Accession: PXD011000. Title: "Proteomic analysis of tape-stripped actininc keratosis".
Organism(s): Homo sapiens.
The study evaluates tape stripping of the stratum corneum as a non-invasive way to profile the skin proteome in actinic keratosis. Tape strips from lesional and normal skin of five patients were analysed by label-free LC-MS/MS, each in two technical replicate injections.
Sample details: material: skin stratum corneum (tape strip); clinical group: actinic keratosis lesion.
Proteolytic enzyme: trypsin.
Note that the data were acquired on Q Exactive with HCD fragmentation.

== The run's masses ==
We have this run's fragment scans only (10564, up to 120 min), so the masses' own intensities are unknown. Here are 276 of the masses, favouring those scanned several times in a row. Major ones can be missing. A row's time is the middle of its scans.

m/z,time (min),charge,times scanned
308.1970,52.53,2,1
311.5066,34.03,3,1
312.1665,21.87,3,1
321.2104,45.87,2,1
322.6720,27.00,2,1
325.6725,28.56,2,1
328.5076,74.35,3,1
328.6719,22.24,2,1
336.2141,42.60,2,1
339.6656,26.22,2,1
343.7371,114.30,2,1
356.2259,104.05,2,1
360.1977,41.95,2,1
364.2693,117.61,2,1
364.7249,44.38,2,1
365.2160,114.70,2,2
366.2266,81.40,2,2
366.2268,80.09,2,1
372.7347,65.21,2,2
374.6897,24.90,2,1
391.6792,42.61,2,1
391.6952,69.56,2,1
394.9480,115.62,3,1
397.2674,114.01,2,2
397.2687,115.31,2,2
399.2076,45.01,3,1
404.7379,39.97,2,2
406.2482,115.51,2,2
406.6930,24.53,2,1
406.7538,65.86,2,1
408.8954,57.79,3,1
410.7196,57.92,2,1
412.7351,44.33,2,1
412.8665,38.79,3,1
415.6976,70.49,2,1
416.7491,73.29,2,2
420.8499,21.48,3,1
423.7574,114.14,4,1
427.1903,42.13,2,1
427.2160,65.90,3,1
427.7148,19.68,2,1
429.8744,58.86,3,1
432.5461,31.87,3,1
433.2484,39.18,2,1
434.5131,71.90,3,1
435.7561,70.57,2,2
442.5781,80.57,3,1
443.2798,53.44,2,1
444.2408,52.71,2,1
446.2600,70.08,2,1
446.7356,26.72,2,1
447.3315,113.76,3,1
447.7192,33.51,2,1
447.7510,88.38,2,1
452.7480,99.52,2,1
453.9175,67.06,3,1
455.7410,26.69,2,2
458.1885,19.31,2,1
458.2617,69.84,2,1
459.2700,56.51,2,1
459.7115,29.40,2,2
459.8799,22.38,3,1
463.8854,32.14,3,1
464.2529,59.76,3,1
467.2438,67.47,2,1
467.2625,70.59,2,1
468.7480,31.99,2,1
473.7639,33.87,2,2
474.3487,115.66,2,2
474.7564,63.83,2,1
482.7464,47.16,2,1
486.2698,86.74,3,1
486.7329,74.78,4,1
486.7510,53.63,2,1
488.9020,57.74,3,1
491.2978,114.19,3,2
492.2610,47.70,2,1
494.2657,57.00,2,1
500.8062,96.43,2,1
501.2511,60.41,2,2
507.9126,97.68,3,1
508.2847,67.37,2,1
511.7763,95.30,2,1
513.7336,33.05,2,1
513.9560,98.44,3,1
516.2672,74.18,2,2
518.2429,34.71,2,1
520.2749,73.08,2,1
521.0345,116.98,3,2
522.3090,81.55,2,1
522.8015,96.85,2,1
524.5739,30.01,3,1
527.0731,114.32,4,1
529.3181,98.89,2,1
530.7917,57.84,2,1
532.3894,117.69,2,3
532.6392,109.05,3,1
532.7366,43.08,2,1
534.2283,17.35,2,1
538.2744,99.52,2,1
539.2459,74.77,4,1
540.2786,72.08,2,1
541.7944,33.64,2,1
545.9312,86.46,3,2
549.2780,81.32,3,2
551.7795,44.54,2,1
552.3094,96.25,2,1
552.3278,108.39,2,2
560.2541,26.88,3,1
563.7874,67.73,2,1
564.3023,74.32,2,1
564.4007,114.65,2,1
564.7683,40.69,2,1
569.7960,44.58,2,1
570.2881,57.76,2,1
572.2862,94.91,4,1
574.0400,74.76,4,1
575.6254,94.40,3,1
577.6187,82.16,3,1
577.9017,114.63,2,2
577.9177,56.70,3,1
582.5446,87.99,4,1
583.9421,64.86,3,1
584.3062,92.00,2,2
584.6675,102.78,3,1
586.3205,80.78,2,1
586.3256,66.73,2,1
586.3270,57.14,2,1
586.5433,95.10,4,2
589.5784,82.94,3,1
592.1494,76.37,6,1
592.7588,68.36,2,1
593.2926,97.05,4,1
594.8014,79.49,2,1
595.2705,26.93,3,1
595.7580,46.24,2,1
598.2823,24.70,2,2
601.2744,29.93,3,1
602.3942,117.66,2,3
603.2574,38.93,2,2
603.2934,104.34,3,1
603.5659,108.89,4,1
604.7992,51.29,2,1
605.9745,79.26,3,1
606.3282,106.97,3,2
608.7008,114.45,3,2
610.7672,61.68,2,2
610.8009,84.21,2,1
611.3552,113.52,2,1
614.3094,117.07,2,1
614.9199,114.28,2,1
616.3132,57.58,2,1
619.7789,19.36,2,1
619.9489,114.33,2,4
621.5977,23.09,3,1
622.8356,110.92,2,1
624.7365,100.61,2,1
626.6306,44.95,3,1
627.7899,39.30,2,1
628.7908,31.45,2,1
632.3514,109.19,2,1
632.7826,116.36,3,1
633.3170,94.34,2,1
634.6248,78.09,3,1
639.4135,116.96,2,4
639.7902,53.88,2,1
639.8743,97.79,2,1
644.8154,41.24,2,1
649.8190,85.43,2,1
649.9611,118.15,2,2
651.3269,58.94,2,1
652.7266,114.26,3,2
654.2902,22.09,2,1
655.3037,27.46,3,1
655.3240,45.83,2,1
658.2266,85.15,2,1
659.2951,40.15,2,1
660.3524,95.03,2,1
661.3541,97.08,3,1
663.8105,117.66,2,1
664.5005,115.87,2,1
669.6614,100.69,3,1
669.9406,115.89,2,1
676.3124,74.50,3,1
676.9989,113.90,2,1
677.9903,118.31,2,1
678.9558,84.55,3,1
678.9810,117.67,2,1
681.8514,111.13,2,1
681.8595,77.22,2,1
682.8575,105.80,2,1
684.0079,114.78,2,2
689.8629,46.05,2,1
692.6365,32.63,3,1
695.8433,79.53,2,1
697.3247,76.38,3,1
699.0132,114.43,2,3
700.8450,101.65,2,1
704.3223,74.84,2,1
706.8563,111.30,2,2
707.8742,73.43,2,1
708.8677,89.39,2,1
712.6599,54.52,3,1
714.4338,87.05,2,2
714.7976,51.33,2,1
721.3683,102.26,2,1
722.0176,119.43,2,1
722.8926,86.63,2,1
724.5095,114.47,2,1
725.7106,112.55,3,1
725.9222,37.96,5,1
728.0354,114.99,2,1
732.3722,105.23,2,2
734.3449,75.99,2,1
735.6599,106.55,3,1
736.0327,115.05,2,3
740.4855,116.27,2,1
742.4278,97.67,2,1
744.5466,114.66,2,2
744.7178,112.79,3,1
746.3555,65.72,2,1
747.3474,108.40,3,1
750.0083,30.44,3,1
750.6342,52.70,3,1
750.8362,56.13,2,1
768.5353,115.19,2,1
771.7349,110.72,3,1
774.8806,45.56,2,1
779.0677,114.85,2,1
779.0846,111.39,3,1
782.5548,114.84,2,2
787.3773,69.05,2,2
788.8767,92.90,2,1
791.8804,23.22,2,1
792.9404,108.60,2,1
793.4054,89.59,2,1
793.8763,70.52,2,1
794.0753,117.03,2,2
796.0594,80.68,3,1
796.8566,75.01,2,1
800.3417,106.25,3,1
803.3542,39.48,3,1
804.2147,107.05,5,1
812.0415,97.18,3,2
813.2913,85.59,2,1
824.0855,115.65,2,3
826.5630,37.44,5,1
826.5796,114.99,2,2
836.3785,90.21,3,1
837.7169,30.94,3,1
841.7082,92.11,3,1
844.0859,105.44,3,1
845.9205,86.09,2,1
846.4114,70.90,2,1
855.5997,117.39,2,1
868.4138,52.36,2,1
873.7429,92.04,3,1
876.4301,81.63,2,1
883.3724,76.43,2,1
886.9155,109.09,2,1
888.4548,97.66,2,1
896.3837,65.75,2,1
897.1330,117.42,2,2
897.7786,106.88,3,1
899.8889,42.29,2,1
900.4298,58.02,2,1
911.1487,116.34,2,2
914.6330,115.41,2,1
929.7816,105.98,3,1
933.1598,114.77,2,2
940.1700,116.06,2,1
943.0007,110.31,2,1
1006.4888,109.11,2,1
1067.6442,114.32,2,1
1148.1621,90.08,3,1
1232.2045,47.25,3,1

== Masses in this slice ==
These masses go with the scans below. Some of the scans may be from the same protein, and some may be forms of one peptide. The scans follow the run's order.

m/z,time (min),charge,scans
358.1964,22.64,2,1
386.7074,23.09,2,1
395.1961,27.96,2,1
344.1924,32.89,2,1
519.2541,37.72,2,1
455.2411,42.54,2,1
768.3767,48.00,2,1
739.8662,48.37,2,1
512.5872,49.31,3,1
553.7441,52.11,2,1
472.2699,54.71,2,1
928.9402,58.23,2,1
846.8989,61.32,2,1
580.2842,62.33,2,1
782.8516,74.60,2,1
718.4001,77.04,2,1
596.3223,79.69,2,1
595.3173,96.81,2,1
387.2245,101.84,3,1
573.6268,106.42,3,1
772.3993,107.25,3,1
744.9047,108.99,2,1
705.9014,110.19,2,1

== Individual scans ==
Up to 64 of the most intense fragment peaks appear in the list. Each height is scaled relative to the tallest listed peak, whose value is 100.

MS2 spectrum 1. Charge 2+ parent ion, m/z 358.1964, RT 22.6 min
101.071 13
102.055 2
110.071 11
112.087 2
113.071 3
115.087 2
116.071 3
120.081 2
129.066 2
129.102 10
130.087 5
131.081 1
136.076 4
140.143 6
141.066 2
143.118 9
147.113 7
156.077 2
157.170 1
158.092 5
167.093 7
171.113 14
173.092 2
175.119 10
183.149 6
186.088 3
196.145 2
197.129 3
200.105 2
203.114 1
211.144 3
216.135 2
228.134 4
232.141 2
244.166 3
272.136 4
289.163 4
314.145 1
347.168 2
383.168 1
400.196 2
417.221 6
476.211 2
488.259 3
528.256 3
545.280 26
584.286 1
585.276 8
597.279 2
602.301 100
Annotation: 175.119 y1, 289.163 y2, 417.221 y3, 488.259 y4, 545.280 y5, 602.301 y6, 171.113 b2, 228.134 b3, 158.092 y1-NH3, 272.136 y2-NH3, 400.196 y3-NH3, 528.256 y5-NH3, 585.276 y6-NH3, 143.118 a2, 129.066 int. GA, 186.088 int. GGA, 200.105 int. AQ, 314.145 int. AQN, 101.071 immonium Q, 112.087 immonium R-NH3
Proposed peptide: IGGAQNR [near certain, 99%]
Source protein: Macrophage migration inhibitory factor (MIF, P14174)

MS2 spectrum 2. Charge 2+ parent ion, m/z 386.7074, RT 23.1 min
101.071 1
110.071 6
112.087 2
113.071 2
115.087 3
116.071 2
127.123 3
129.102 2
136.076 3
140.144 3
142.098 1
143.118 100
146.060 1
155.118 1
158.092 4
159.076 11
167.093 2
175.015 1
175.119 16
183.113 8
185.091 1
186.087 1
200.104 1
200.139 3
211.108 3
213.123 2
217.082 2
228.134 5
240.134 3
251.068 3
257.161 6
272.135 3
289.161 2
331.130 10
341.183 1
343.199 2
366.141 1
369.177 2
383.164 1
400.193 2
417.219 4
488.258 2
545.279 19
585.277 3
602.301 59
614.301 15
Compared with scan 1, the neutral mass is about 57.02 Da heavier. The peaks in common include that scan's y1, y2, y3, y4, y5 and y6. Shifted by that mass: that scan's b2 to 228.134.
Annotation: 175.119 y1, 289.161 y2, 417.219 y3, 488.258 y4, 545.279 y5, 602.301 y6, 228.134 b2, 158.092 y1-NH3, 272.135 y2-NH3, 400.193 y3-NH3, 585.277 y6-NH3, 143.118 a1, 200.139 a2, 257.161 a3, 186.087 int. GGA, 200.104 int. AQ, 101.071 immonium Q, 112.087 immonium R-NH3
Proposed peptide: (+57.02)-IGGAQNR [very likely, 85%]
Source protein: Macrophage migration inhibitory factor (MIF, P14174)

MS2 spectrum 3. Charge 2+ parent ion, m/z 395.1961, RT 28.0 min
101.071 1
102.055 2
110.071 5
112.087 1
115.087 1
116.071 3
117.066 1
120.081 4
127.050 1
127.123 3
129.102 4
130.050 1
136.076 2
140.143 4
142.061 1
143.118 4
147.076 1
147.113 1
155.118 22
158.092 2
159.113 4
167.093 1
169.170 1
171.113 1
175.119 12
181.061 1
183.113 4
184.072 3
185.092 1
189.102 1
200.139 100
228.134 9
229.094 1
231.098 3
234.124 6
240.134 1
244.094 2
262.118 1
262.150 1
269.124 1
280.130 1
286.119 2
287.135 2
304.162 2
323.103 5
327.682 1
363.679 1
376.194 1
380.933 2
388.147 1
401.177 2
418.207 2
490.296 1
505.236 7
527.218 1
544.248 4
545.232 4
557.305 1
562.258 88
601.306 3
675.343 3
Annotation: 175.119 y1, 304.162 y2, 418.207 y3, 505.236 y4, 562.258 y5, 675.343 y6, 228.134 b2, 158.092 y1-NH3, 287.135 y2-NH3, 401.177 y3-NH3, 544.248 y5-H2O, 545.232 y5-NH3, 200.139 a2, 143.118 int. LG-CO, 171.113 int. LG, 244.094 int. NE, 388.147 int. GSNE, 102.055 immonium E, 112.087 immonium R-NH3
Proposed peptide: (+57.02)-GLGSNER [very likely, 85%]
Source protein: Protein-glutamine gamma-glutamyltransferase E (TGM3, Q08188)

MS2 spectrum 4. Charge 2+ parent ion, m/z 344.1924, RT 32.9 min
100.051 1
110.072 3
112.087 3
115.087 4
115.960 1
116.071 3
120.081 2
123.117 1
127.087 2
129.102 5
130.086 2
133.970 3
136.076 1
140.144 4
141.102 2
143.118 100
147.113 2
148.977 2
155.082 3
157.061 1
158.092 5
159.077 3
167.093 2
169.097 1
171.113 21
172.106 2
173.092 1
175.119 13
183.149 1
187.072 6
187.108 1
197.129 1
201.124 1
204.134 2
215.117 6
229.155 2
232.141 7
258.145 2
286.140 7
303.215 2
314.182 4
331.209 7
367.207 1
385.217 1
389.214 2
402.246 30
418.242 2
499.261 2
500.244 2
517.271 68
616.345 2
Annotation: 175.119 y1, 232.141 y2, 331.209 y3, 402.246 y4, 517.271 y5, 616.345 y6, 171.113 b2, 286.140 b3, 158.092 y1-NH3, 215.117 y2-NH3, 314.182 y3-NH3, 385.217 y4-NH3, 499.261 y5-H2O, 500.244 y5-NH3, 143.118 a2, 258.145 a3, 159.077 int. DA-CO, 187.072 int. DA, 112.087 immonium R-NH3
Proposed peptide: AVDAVGR [near certain, 99%]
Source protein: Desmocollin-1 (DSC1, Q08554)

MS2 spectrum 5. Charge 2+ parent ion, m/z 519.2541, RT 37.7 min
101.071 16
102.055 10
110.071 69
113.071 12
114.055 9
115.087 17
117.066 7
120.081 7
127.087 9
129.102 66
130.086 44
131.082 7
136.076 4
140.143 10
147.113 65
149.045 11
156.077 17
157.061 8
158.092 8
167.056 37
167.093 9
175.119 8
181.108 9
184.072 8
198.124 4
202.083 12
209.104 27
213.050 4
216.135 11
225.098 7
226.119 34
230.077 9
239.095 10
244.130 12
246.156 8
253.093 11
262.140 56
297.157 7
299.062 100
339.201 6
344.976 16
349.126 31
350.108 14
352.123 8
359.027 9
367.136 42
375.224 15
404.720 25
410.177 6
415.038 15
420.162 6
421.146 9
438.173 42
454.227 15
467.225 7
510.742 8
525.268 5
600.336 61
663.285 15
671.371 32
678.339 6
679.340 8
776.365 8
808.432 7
Annotation: 147.113 y1, 262.140 y2, 375.224 y3, 600.336 y5, 671.371 y6, 808.432 y7, 404.720 y7++, 230.077 b2, 367.136 b3, 438.173 b4, 663.285 b6, 776.365 b7, 129.102 y1-H2O, 130.086 y1-NH3, 244.130 y2-H2O, 213.050 b2-NH3, 349.126 b3-H2O, 350.108 b3-NH3, 420.162 b4-H2O, 421.146 b4-NH3, 202.083 a2, 410.177 a4, 510.742 precursor-NH3++, 181.108 int. HA-CO, 198.124 int. PQ-CO, 209.104 int. HA, 225.098 int. DH-CO, 226.119 int. PQ, 253.093 int. DH, 297.157 int. APQ, 339.201 int. PQI, 454.227 int. PQID, 101.071 immonium Q, 110.071 immonium H
Proposed peptide: NDHAPQIDK [near certain, 99%]
Source protein: Desmocollin-1 (DSC1, Q08554)

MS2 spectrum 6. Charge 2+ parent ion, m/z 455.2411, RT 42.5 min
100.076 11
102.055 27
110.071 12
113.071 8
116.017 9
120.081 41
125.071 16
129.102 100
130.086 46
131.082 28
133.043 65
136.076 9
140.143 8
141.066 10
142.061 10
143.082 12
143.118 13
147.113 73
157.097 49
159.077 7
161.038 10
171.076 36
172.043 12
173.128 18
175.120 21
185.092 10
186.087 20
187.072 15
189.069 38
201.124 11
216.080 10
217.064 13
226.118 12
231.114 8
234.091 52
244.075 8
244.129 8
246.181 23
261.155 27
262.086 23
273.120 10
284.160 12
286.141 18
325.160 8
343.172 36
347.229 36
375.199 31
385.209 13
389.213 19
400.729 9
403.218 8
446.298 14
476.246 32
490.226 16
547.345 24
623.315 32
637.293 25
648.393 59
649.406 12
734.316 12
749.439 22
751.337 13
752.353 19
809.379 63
Annotation: 147.113 y1, 246.181 y2, 347.229 y3, 446.298 y4, 547.345 y5, 648.393 y6, 749.439 y7, 262.086 b2, 129.102 y1-H2O, 130.086 y1-NH3, 244.075 b2-H2O, 133.043 a1, 234.091 a2, 403.218 int. TTTV
Proposed peptide: C(+57.02)TTTVTVK [near certain, 99%]
Source protein: Desmocollin-1 (DSC1, Q08554)

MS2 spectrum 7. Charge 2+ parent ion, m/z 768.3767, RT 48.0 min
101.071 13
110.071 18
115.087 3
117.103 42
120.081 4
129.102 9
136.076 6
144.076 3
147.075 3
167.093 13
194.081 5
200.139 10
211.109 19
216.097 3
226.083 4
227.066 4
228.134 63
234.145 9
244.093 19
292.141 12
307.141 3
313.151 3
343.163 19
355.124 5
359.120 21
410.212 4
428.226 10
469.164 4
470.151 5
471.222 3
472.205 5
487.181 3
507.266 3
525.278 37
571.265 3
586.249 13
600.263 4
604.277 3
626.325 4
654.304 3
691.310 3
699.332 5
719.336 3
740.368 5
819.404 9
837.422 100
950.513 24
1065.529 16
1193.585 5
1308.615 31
Annotation: 234.145 y2, 428.226 y3, 525.278 y4, 626.325 y5, 740.368 y6, 837.422 y7, 950.513 y8, 1065.529 y9, 1193.585 y10, 1308.615 y11, 228.134 b2, 343.163 b3, 471.222 b4, 586.249 b5, 699.332 b6, 129.102 y1-H2O, 410.212 y3-H2O, 507.266 y4-H2O, 819.404 y7-H2O, 211.109 b2-NH3, 200.139 a2, 216.097 int. NT, 244.093 int. QD, 292.141 int. PH(+57.02), 313.151 int. PNT, 359.120 int. DQD, 472.205 int. DQDL, 487.181 int. QDQD, 101.071 immonium Q, 110.071 immonium H
Proposed peptide: VQDQDLPNTPH(+57.02)SK [very likely, 90%]
Source protein: Desmocollin-1 (DSC1, Q08554)

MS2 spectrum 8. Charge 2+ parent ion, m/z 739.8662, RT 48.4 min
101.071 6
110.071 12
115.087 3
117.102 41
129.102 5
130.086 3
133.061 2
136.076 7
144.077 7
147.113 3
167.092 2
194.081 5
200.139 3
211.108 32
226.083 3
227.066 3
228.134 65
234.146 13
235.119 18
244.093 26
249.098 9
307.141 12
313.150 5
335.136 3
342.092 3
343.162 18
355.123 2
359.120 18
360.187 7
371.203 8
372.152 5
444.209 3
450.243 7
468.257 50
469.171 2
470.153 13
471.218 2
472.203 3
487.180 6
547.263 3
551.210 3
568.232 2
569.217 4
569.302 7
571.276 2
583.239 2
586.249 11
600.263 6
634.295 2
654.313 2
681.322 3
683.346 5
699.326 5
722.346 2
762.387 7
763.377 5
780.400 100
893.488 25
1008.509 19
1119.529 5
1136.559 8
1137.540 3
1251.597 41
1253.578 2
Against scan 7, the neutral mass is about 57.02 Da lighter. The peaks in common include that scan's b2, b3, b4, b5, b6 and y2. Moved by the same mass: scan 7's y3 to 371.203, y4 to 468.257, y5 to 569.302, y6 to 683.346, y7 to 780.400.
Annotation: 147.113 y1, 234.146 y2, 371.203 y3, 468.257 y4, 569.302 y5, 683.346 y6, 780.400 y7, 893.488 y8, 1008.509 y9, 1136.559 y10, 1251.597 y11, 228.134 b2, 343.162 b3, 471.218 b4, 586.249 b5, 699.326 b6, 129.102 y1-H2O, 130.086 y1-NH3, 450.243 y4-H2O, 762.387 y7-H2O, 763.377 y7-NH3, 1119.529 y10-NH3, 211.108 b2-NH3, 568.232 b5-H2O, 569.217 b5-NH3, 681.322 b6-H2O, 200.139 a2, 235.119 int. PH, 244.093 int. QD, 313.150 int. PNT, 359.120 int. DQD, 372.152 int. QDQ, 472.203 int. DQDL, 487.180 int. QDQD, 547.263 int. PNTPH, 634.295 int. PNTPHS, 101.071 immonium Q, 110.071 immonium H
Proposed peptide: VQDQDLPNTPHSK [near certain, 99%]
Source protein: Desmocollin-1 (DSC1, Q08554)

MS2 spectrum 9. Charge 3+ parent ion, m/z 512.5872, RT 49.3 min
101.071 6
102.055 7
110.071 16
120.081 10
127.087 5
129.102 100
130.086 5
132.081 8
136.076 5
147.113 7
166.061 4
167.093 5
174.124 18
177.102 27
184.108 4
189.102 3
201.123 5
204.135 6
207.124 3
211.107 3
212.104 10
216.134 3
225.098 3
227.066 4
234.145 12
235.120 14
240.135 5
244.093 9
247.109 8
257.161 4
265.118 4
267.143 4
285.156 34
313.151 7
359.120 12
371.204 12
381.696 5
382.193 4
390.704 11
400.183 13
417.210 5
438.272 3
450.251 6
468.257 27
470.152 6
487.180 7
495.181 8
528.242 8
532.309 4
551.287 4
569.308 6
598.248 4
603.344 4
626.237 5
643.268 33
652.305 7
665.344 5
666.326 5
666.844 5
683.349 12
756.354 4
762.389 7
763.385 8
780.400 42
Compared with scan 8, this peptide measures about 57.02 Da heavier. Shared peaks include scan 8's y1, y2, y3, y4, y5, y6 and y7. Moved by the same mass: that scan's b2 to 285.156, b3 to 400.183, b4 to 528.242, b5 to 643.268, b6 to 756.354.
Annotation: 147.113 y1, 234.145 y2, 371.204 y3, 468.257 y4, 569.308 y5, 683.349 y6, 780.400 y7, 390.704 y7++, 285.156 b2, 400.183 b3, 528.242 b4, 643.268 b5, 756.354 b6, 130.086 y1-NH3, 216.134 y2-H2O, 177.102 y3-H2O++, 450.251 y4-H2O, 665.344 y6-H2O, 666.326 y6-NH3, 762.389 y7-H2O, 381.696 y7-H2O++, 382.193 y7-NH3++, 267.143 b2-H2O, 626.237 b5-NH3, 129.102 a1, 257.161 a2, 184.108 int. PN-CO, 207.124 int. PH-CO, 212.104 int. PN, 225.098 int. HS, 235.120 int. PH, 244.093 int. QD, 313.151 int. PNT, 359.120 int. DQD, 487.180 int. QDQD, 101.071 immonium Q, 110.071 immonium H
Proposed peptide: (+57.02)-VQDQDLPNTPHSK [likely, 75%]
Source protein: Desmocollin-1 (DSC1, Q08554), if the peptide is right

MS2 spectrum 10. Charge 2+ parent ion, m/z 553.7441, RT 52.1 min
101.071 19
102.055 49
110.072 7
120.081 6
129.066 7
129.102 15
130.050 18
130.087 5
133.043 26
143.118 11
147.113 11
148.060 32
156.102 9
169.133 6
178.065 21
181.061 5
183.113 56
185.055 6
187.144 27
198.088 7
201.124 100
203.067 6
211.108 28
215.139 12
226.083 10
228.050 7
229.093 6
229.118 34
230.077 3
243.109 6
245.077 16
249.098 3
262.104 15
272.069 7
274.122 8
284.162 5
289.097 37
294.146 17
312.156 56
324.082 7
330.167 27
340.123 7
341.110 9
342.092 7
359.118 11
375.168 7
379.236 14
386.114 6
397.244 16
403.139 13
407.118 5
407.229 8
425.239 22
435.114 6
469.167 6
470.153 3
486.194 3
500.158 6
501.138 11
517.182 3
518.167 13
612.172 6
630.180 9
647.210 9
Annotation: 148.060 y1, 262.104 y2, 229.118 b2, 330.167 b3, 130.050 y1-H2O, 245.077 y2-NH3, 359.118 y3-NH3, 486.194 y4-H2O, 647.210 y5-NH3, 211.108 b2-H2O, 312.156 b3-H2O, 425.239 b4-H2O, 102.055 a1, 201.124 a2, 187.144 int. TI-CO, 215.139 int. TI, 229.093 int. NN, 243.109 int. QN, 274.122 int. IC(+57.02), 289.097 int. C(+57.02)Q, 375.168 int. TIC(+57.02), 403.139 int. C(+57.02)QN, 517.182 int. C(+57.02)QNN, 101.071 immonium Q, 133.043 immonium C(cam)
Proposed peptide: EVTIC(+57.02)QNNE [near certain, 98%]
Source protein: Desmocollin-1 (DSC1, Q08554)

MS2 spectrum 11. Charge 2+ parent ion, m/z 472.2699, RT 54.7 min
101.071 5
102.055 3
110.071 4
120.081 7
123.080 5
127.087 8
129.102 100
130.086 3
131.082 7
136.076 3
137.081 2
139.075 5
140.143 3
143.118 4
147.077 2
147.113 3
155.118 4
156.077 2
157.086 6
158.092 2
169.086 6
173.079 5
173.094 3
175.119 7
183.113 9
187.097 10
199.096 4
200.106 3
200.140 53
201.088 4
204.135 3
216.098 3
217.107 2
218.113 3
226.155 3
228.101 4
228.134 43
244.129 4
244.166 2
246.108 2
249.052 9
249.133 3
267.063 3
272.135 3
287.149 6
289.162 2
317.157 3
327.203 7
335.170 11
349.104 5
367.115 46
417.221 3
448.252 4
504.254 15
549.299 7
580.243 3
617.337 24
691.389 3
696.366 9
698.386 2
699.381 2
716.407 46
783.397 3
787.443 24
Annotation: 175.119 y1, 289.162 y2, 417.221 y3, 504.254 y4, 617.337 y5, 716.407 y6, 787.443 y7, 228.134 b2, 327.203 b3, 158.092 y1-NH3, 272.135 y2-NH3, 699.381 y6-NH3, 129.102 a1, 200.140 a2, 216.098 int. SQ, 101.071 immonium Q
Proposed peptide: (+57.02)-VAVLSQNR [likely, 80%]
Source protein: Acetyl-CoA acetyltransferase, cytosolic (ACAT2, Q9BWD1), if the peptide is right

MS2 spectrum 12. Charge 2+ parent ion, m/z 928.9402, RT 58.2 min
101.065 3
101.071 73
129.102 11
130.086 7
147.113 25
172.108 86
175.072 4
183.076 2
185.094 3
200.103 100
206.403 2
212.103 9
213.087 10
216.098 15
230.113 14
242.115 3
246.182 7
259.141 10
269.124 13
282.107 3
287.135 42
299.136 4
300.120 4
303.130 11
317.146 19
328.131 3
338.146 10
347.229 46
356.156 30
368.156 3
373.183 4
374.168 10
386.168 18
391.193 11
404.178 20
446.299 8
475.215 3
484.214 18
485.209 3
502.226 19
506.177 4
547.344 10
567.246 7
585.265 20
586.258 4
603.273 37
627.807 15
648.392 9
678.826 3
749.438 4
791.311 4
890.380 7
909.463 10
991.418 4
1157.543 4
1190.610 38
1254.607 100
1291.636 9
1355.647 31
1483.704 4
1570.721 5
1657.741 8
Compared with scan 6, the neutral mass is about 947.40 Da heavier. Shared peaks include that scan's y1, y2, y3, y4, y5, y6 and y7.
Annotation: 147.113 y1, 246.182 y2, 347.229 y3, 446.299 y4, 547.344 y5, 648.392 y6, 749.438 y7, 909.463 y8, 1157.543 y10, 1254.607 y11, 627.807 y11++, 1355.647 y12, 1483.704 y13, 200.103 b2, 287.135 b3, 374.168 b4, 502.226 b5, 603.273 b6, 129.102 y1-H2O, 130.086 y1-NH3, 1190.610 y11-CH4SO, 269.124 b3-H2O, 356.156 b4-H2O, 484.214 b5-H2O, 585.265 b6-H2O, 101.071 a1, 172.108 a2, 259.141 a3, 175.072 int. SS, 212.103 int. QT-H2O, 216.098 int. SQ, 230.113 int. QT, 299.136 int. SQT-H2O, 303.130 int. SSQ, 317.146 int. SQT, 404.178 int. SSQT, 506.177 int. PTM(+15.99)C(+57.02)
Proposed peptide: (+57.02)-AASSQTPTM(+15.99)C(+57.02)TTTVTVK [likely, 75%]
Source protein: Desmocollin-1 (DSC1, Q08554), if the peptide is right

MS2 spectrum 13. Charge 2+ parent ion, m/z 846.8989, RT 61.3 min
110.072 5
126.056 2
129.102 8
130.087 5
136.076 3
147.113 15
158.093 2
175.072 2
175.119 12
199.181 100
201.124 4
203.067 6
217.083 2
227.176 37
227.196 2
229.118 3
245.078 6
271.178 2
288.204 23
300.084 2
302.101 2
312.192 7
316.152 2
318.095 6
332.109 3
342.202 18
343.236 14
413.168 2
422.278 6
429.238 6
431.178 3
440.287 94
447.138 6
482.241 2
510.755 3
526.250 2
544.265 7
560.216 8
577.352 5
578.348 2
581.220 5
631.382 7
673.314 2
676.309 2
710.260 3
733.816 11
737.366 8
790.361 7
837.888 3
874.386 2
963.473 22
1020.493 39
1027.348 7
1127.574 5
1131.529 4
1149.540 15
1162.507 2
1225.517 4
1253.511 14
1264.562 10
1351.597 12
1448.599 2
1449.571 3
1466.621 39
Annotation: 147.113 y1, 343.236 y3, 440.287 y4, 577.352 y5, 737.366 y6, 963.473 y8, 482.241 y8++, 1020.493 y9, 510.755 y9++, 1149.540 y10, 1264.562 y11, 1351.597 y12, 676.309 y12++, 1466.621 y13, 733.816 y13++, 790.361 y14++, 227.176 b2, 342.202 b3, 429.238 b4, 544.265 b5, 673.314 b6, 1253.511 b11, 129.102 y1-H2O, 130.087 y1-NH3, 422.278 y4-H2O, 1131.529 y10-H2O, 1448.599 y13-H2O, 526.250 b5-H2O, 199.181 a2, 1225.517 a11, 837.888 precursor-H2O++, 175.072 int. DS-CO, 201.124 int. ID-CO, 203.067 int. DS, 217.083 int. DE-CO, 229.118 int. ID, 245.078 int. DE, 300.084 int. DSD-H2O, 302.101 int. DEG, 316.152 int. IDS, 318.095 int. DSD, 332.109 int. SDE, 413.168 int. EGPE, 431.178 int. IDSD, 447.138 int. DSDE, 110.072 immonium H
Proposed peptide: IIDSDEGPEC(+57.02)HPPVK [near certain, 99%]
Source protein: Desmocollin-1 (DSC1, Q08554)

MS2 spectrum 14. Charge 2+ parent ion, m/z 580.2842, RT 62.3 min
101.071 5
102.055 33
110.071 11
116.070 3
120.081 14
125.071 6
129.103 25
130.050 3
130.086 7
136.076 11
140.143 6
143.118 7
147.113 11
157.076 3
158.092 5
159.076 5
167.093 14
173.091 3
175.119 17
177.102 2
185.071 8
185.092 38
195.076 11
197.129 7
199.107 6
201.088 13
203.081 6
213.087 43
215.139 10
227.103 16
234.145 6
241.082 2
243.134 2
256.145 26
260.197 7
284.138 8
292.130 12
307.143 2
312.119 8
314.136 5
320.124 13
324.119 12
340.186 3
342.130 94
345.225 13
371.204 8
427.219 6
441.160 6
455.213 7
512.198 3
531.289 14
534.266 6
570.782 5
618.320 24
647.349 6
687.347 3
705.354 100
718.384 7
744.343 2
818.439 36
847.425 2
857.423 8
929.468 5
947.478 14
Annotation: 175.119 y1, 345.225 y3, 531.289 y5, 618.320 y6, 705.354 y7, 818.439 y8, 947.478 y9, 213.087 b2, 342.130 b3, 455.213 b4, 158.092 y1-NH3, 687.347 y7-H2O, 929.468 y9-H2O, 195.076 b2-H2O, 324.119 b3-H2O, 185.092 a2, 314.136 a3, 427.219 a4, 199.107 int. PE-CO, 215.139 int. EI-CO, 227.103 int. PE, 243.134 int. EI, 340.186 int. PEI, 102.055 immonium E
Proposed peptide: DPEISSGEGLR [near certain, 99%]
Source protein: Desmocollin-1 (DSC1, Q08554)

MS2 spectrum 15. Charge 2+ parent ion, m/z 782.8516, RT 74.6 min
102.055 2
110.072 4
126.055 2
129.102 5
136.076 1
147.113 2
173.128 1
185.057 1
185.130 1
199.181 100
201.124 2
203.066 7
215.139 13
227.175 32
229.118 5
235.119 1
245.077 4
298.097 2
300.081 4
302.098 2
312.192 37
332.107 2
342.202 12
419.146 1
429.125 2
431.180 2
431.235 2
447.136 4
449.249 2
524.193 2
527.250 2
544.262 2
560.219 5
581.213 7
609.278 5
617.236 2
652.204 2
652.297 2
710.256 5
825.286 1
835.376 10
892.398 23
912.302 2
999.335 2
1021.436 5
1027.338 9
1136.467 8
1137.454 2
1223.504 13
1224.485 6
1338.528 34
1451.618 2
Against scan 13, this peptide measures about 128.09 Da lighter. The peaks in common include that scan's b2, b3 and b5. Shifted by that mass: that scan's y3 to 215.139 (y2 here), y4 to 312.192 (y3 here), y5 to 449.249 (y4 here), y6 to 609.278 (y5 here), y8 to 835.376 (y7 here).
Annotation: 215.139 y2, 312.192 y3, 449.249 y4, 609.278 y5, 835.376 y7, 892.398 y8, 1021.436 y9, 1136.467 y10, 1223.504 y11, 1338.528 y12, 1451.618 y13, 227.175 b2, 342.202 b3, 544.262 b5, 199.181 a2, 185.057 int. DS-H2O, 201.124 int. ID-CO, 203.066 int. DS, 229.118 int. ID, 235.119 int. HP, 245.077 int. DE, 298.097 int. C(+57.02)H, 302.098 int. DEG, 332.107 int. SDE, 431.180 int. IDSD, 447.136 int. DSDE, 524.193 int. PEC(+57.02)H, 102.055 immonium E, 110.072 immonium H
Proposed peptide: IIDSDEGPEC(+57.02)HPPV [near certain, 99%]
Source protein: Desmocollin-1 (DSC1, Q08554)

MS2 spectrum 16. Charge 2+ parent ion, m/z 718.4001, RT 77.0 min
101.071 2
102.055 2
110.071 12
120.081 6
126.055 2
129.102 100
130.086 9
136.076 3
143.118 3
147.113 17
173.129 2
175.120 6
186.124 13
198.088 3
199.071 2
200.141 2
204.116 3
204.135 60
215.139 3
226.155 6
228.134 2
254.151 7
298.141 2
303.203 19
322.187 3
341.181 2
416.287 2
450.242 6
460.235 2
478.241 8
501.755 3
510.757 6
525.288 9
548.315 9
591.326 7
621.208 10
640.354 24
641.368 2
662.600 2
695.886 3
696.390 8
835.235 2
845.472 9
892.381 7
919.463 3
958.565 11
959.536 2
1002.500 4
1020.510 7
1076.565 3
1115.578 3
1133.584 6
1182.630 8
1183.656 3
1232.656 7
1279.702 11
Annotation: 147.113 y1, 204.135 y2, 303.203 y3, 416.287 y4, 845.472 y8, 958.565 y9, 548.315 y10++, 1279.702 y12, 640.354 y12++, 254.151 b2, 341.181 b3, 478.241 b4, 591.326 b5, 919.463 b8, 460.235 b8++, 1020.510 b9, 510.757 b9++, 1133.584 b10, 1232.656 b11, 130.086 y1-NH3, 186.124 y2-H2O, 1002.500 b9-H2O, 501.755 b9-H2O++, 1115.578 b10-H2O, 129.102 a1, 226.155 a2, 215.139 int. TL, 101.071 immonium Q, 102.055 immonium E, 110.071 immonium H
Proposed peptide: (+57.02)-VPSHLQAETLVGK [likely, 75%]
Source protein: Desmocollin-1 (DSC1, Q08554), if the peptide is right

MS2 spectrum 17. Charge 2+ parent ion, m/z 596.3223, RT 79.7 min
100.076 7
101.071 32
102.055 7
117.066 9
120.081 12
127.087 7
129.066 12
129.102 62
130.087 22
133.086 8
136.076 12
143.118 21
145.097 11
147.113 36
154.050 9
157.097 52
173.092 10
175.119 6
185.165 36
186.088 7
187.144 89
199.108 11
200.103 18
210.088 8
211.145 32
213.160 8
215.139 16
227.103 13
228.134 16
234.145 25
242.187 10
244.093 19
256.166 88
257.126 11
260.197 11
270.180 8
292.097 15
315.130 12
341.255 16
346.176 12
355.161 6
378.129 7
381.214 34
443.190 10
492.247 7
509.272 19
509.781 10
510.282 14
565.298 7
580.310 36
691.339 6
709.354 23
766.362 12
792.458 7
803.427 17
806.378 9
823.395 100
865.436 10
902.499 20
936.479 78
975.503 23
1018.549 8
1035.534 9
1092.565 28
Annotation: 147.113 y1, 234.145 y2, 381.214 y3, 509.272 y4, 580.310 y5, 709.354 y6, 823.395 y7, 936.479 y8, 1092.565 y10, 157.097 b2, 256.166 b3, 130.087 y1-NH3, 492.247 y4-NH3, 691.339 y6-H2O, 346.176 y6-H2O++, 129.102 a2, 185.165 int. VI-CO, 200.103 int. AQ, 213.160 int. VI, 228.134 int. IN, 244.093 int. NE, 270.180 int. GVI, 315.130 int. NEA, 443.190 int. NEAQ, 101.071 immonium Q, 102.055 immonium E, 120.081 immonium F
Proposed peptide: VGVINEAQFSK [near certain, 99%]
Source protein: Desmocollin-1 (DSC1, Q08554)

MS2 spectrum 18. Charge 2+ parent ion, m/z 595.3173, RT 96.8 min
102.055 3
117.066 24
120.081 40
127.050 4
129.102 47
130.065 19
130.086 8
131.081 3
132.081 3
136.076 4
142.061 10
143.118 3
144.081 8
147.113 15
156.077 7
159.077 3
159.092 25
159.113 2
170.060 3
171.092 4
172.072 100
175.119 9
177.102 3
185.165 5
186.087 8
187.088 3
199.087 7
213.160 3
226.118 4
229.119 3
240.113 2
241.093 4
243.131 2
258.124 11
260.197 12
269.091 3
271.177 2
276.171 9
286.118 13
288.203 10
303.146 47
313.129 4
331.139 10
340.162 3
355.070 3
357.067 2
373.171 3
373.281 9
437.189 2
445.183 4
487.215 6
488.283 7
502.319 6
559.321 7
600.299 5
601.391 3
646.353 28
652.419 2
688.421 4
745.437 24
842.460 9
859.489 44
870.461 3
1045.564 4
Annotation: 147.113 y1, 260.197 y2, 373.281 y3, 502.319 y4, 601.391 y5, 688.421 y6, 745.437 y7, 859.489 y8, 1045.564 y9, 331.139 b2, 445.183 b3, 129.102 y1-H2O, 130.086 y1-NH3, 842.460 y8-NH3, 313.129 b2-H2O, 117.066 a1, 303.146 a2, 373.171 int. GSVE, 102.055 immonium E, 159.092 immonium W
Proposed peptide: (+57.02)-SWNGSVEILK [very likely, 85%]
Source protein: Protein-glutamine gamma-glutamyltransferase E (TGM3, Q08188)

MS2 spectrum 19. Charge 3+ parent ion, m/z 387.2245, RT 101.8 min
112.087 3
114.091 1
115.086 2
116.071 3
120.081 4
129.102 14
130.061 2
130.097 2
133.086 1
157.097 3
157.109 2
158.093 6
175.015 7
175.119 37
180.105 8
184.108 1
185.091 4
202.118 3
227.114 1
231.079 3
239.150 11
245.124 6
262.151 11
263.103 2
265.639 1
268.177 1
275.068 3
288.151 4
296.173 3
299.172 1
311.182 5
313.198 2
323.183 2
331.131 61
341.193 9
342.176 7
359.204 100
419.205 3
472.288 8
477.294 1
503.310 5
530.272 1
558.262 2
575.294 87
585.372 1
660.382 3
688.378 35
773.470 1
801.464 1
Annotation: 175.119 y1, 262.151 y2, 359.204 y3, 180.105 y3++, 472.288 y4, 585.372 y5, 157.097 b1, 313.198 b2, 575.294 b4, 288.151 b4++, 688.378 b5, 801.464 b6, 157.109 y1-H2O, 158.093 y1-NH3, 245.124 y2-NH3, 341.193 y3-H2O, 342.176 y3-NH3, 296.173 b2-NH3, 558.262 b4-NH3, 129.102 a1, 660.382 a5, 773.470 a6, 185.091 int. PS, 263.103 int. FD, 419.205 int. RFD, 112.087 immonium R-NH3, 120.081 immonium F
Proposed peptide: (+57.02)-VRFDILPSR [very likely, 90%]
Source protein: Protein-glutamine gamma-glutamyltransferase E (TGM3, Q08188)

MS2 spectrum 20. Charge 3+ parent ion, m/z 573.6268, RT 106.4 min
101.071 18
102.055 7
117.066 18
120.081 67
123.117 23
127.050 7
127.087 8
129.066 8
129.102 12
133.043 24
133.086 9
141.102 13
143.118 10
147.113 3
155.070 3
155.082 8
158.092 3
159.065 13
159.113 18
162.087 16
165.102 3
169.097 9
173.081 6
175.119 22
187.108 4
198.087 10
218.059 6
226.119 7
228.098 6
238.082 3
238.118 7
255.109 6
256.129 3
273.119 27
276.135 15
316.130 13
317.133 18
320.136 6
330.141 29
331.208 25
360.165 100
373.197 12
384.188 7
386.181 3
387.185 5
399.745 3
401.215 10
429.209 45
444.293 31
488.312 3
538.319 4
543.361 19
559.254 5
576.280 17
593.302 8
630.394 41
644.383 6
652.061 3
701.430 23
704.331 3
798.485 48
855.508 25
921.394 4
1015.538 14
Annotation: 175.119 y1, 331.208 y3, 444.293 y4, 543.361 y5, 630.394 y6, 701.430 y7, 798.485 y8, 399.745 y8++, 855.508 y9, 1015.538 y10, 273.119 b2, 330.141 b3, 429.209 b4, 576.280 b5, 704.331 b6, 921.394 b8, 158.092 y1-NH3, 255.109 b2-H2O, 559.254 b5-NH3, 117.066 a1, 401.215 a4, 127.087 int. GP-CO, 141.102 int. PA-CO, 155.082 int. GP, 159.113 int. SV-CO, 169.097 int. PA, 187.108 int. SV, 218.059 int. C(+57.02)G, 226.119 int. GPA, 238.118 int. PAS-H2O, 256.129 int. PAS, 276.135 int. FQ, 101.071 immonium Q, 120.081 immonium F, 133.043 immonium C(cam)
Proposed peptide: (+57.02)-SQGVFQC(+57.02)GPASVIGVR [likely, 75%]
Source protein: Protein-glutamine gamma-glutamyltransferase E (TGM3, Q08188), if the peptide is right

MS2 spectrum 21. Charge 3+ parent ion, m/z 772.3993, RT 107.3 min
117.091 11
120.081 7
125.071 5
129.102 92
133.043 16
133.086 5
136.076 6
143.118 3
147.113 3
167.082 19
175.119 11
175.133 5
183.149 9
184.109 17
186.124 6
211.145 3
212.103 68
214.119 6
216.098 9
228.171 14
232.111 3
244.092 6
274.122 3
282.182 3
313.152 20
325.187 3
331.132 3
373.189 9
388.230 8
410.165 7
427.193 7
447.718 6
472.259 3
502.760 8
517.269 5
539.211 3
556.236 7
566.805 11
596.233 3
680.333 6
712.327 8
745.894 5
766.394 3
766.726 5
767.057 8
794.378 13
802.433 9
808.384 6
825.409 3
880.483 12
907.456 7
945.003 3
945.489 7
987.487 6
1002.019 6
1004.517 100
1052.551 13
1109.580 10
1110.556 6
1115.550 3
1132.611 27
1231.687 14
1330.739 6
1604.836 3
Annotation: 175.119 y1, 388.230 y3, 517.269 y4, 680.333 y5, 794.378 y6, 907.456 y7, 1004.517 y8, 502.760 y8++, 1132.611 y9, 566.805 y9++, 1231.687 y10, 1330.739 y11, 745.894 y12++, 802.433 y13++, 880.483 y15++, 945.003 y16++, 1002.019 y17++, 1052.551 y18++, 1109.580 y19++, 212.103 b2, 313.152 b3, 427.193 b4, 556.236 b5, 712.327 b7, 825.409 b8, 987.487 y8-NH3, 410.165 b4-NH3, 539.211 b5-NH3, 596.233 b6-NH3, 808.384 b8-NH3, 184.109 a2, 766.394 precursor-H2O+++, 766.726 precursor-NH3+++, 183.149 int. PL-CO, 186.124 int. VN-CO, 211.145 int. PL, 214.119 int. VN, 216.098 int. NT, 228.171 int. VK, 244.092 int. NE, 274.122 int. LC(+57.02), 325.187 int. PLN, 373.189 int. VLC(+57.02), 472.259 int. VLC(+57.02)V, 133.043 immonium C(cam), 136.076 immonium Y, 767.057 precursor-NH3+++ M+1
Proposed peptide: PNTNEGVLC(+57.02)VVKPLNYEVNR [near certain, 99%]
Source protein: Desmocollin-1 (DSC1, Q08554)

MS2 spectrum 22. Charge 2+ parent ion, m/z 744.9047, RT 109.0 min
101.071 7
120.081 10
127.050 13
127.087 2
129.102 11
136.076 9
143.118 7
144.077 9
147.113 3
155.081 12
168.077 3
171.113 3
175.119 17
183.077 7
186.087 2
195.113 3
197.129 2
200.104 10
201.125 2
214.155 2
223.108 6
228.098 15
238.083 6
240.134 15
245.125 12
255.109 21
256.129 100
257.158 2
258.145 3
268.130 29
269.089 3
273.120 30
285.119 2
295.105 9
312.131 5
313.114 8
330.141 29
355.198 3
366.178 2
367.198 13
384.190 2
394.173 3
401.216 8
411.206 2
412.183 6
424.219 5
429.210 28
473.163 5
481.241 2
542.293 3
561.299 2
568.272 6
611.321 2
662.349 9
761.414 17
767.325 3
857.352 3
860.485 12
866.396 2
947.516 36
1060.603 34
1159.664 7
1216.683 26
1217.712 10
Annotation: 175.119 y1, 561.299 y5, 662.349 y6, 761.414 y7, 860.485 y8, 947.516 y9, 1060.603 y10, 1159.664 y11, 1216.683 y12, 273.120 b2, 330.141 b3, 429.210 b4, 542.293 b5, 255.109 b2-H2O, 312.131 b3-H2O, 313.114 b3-NH3, 412.183 b4-NH3, 611.321 b6-H2O, 144.077 a1, 245.125 a2, 401.216 a4, 143.118 int. GL-CO, 171.113 int. GL, 201.125 int. IS, 240.134 int. TGV-H2O, 258.145 int. TGV
Proposed peptide: (+57.02)-NTGVISVVTTGLDR [likely, 65%]
Source protein: Cadherin-1 (CDH1, P12830), if the peptide is right

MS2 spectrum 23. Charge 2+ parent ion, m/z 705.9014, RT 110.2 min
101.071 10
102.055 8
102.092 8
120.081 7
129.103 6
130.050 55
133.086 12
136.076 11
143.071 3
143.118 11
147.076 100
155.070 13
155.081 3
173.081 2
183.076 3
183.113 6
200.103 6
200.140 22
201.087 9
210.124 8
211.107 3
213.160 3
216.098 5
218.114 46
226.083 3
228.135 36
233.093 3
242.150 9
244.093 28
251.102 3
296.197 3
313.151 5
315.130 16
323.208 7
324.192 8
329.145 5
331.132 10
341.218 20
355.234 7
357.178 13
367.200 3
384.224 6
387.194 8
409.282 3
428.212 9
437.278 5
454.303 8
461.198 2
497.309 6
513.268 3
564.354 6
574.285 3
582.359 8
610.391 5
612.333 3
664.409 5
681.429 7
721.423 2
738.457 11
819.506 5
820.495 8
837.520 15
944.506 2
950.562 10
Annotation: 147.076 y1, 218.114 y2, 461.198 y4, 574.285 y5, 228.135 b2, 341.218 b3, 454.303 b4, 582.359 b5, 681.429 b6, 738.457 b7, 837.520 b8, 130.050 y1-NH3, 200.103 y2-H2O, 201.087 y2-NH3, 329.145 y3-H2O, 210.124 b2-H2O, 211.107 b2-NH3, 323.208 b3-H2O, 324.192 b3-NH3, 437.278 b4-NH3, 564.354 b5-H2O, 664.409 b6-NH3, 721.423 b7-NH3, 819.506 b8-H2O, 820.495 b8-NH3, 101.071 a1, 200.140 a2, 213.160 int. VI, 216.098 int. NE-CO, 226.083 int. NE-H2O, 242.150 int. LQ, 244.093 int. NE, 315.130 int. NEA, 355.234 int. ILQ, 357.178 int. INE, 384.224 int. QVGV, 428.212 int. INEA, 102.055 immonium E
Proposed peptide: QVILQVGVINEAQ [near certain, 99%]
Source protein: Desmocollin-1 (DSC1, Q08554)

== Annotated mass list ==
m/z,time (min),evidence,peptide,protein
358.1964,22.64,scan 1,IGGAQNR,MIF
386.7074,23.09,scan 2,(+57.02)-IGGAQNR,MIF
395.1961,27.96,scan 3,(+57.02)-GLGSNER,TGM3
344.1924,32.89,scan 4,AVDAVGR,DSC1
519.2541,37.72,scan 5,NDHAPQIDK,DSC1
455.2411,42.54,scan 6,C(+57.02)TTTVTVK,DSC1
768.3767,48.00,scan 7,VQDQDLPNTPH(+57.02)SK,DSC1
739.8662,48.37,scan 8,VQDQDLPNTPHSK,DSC1
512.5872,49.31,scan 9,(+57.02)-VQDQDLPNTPHSK (uncertain),"DSC1, if the peptide is right"
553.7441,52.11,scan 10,EVTIC(+57.02)QNNE,DSC1
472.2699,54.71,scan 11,(+57.02)-VAVLSQNR (uncertain),"ACAT2, if the peptide is right"
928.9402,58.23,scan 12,(+57.02)-AASSQTPTM(+15.99)C(+57.02)TTTVTVK (uncertain),"DSC1, if the peptide is right"
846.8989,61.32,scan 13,IIDSDEGPEC(+57.02)HPPVK,DSC1
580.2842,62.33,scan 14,DPEISSGEGLR,DSC1
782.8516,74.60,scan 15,IIDSDEGPEC(+57.02)HPPV,DSC1
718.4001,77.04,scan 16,(+57.02)-VPSHLQAETLVGK (uncertain),"DSC1, if the peptide is right"
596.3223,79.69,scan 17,VGVINEAQFSK,DSC1
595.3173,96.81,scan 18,(+57.02)-SWNGSVEILK,TGM3
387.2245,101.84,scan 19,(+57.02)-VRFDILPSR,TGM3
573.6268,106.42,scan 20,(+57.02)-SQGVFQC(+57.02)GPASVIGVR (uncertain),"TGM3, if the peptide is right"
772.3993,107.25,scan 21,PNTNEGVLC(+57.02)VVKPLNYEVNR,DSC1
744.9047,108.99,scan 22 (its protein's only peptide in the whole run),(+57.02)-NTGVISVVTTGLDR (uncertain),"CDH1, if the peptide is right (rests on one peptide)"
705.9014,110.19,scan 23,QVILQVGVINEAQ,DSC1

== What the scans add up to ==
- Scans 3, 18 and 19: 3 peptides of Protein-glutamine gamma-glutamyltransferase E (TGM3, Q08188). These scans cover residues 47-53, 249-258 and 657-665 of its 693 residues. Scan 20 may belong here too.
- Scans 4, 5, 6, 7, 8, 10, 13, 14, 15, 17, 21 and 23: 11 peptides of Desmocollin-1 (DSC1, Q08554). These scans cover residues 377-389, 409-444, 454-476, 497-507, 551-557 and 571-588 of its 894 residues. Scans 9, 12 and 16 may belong here too.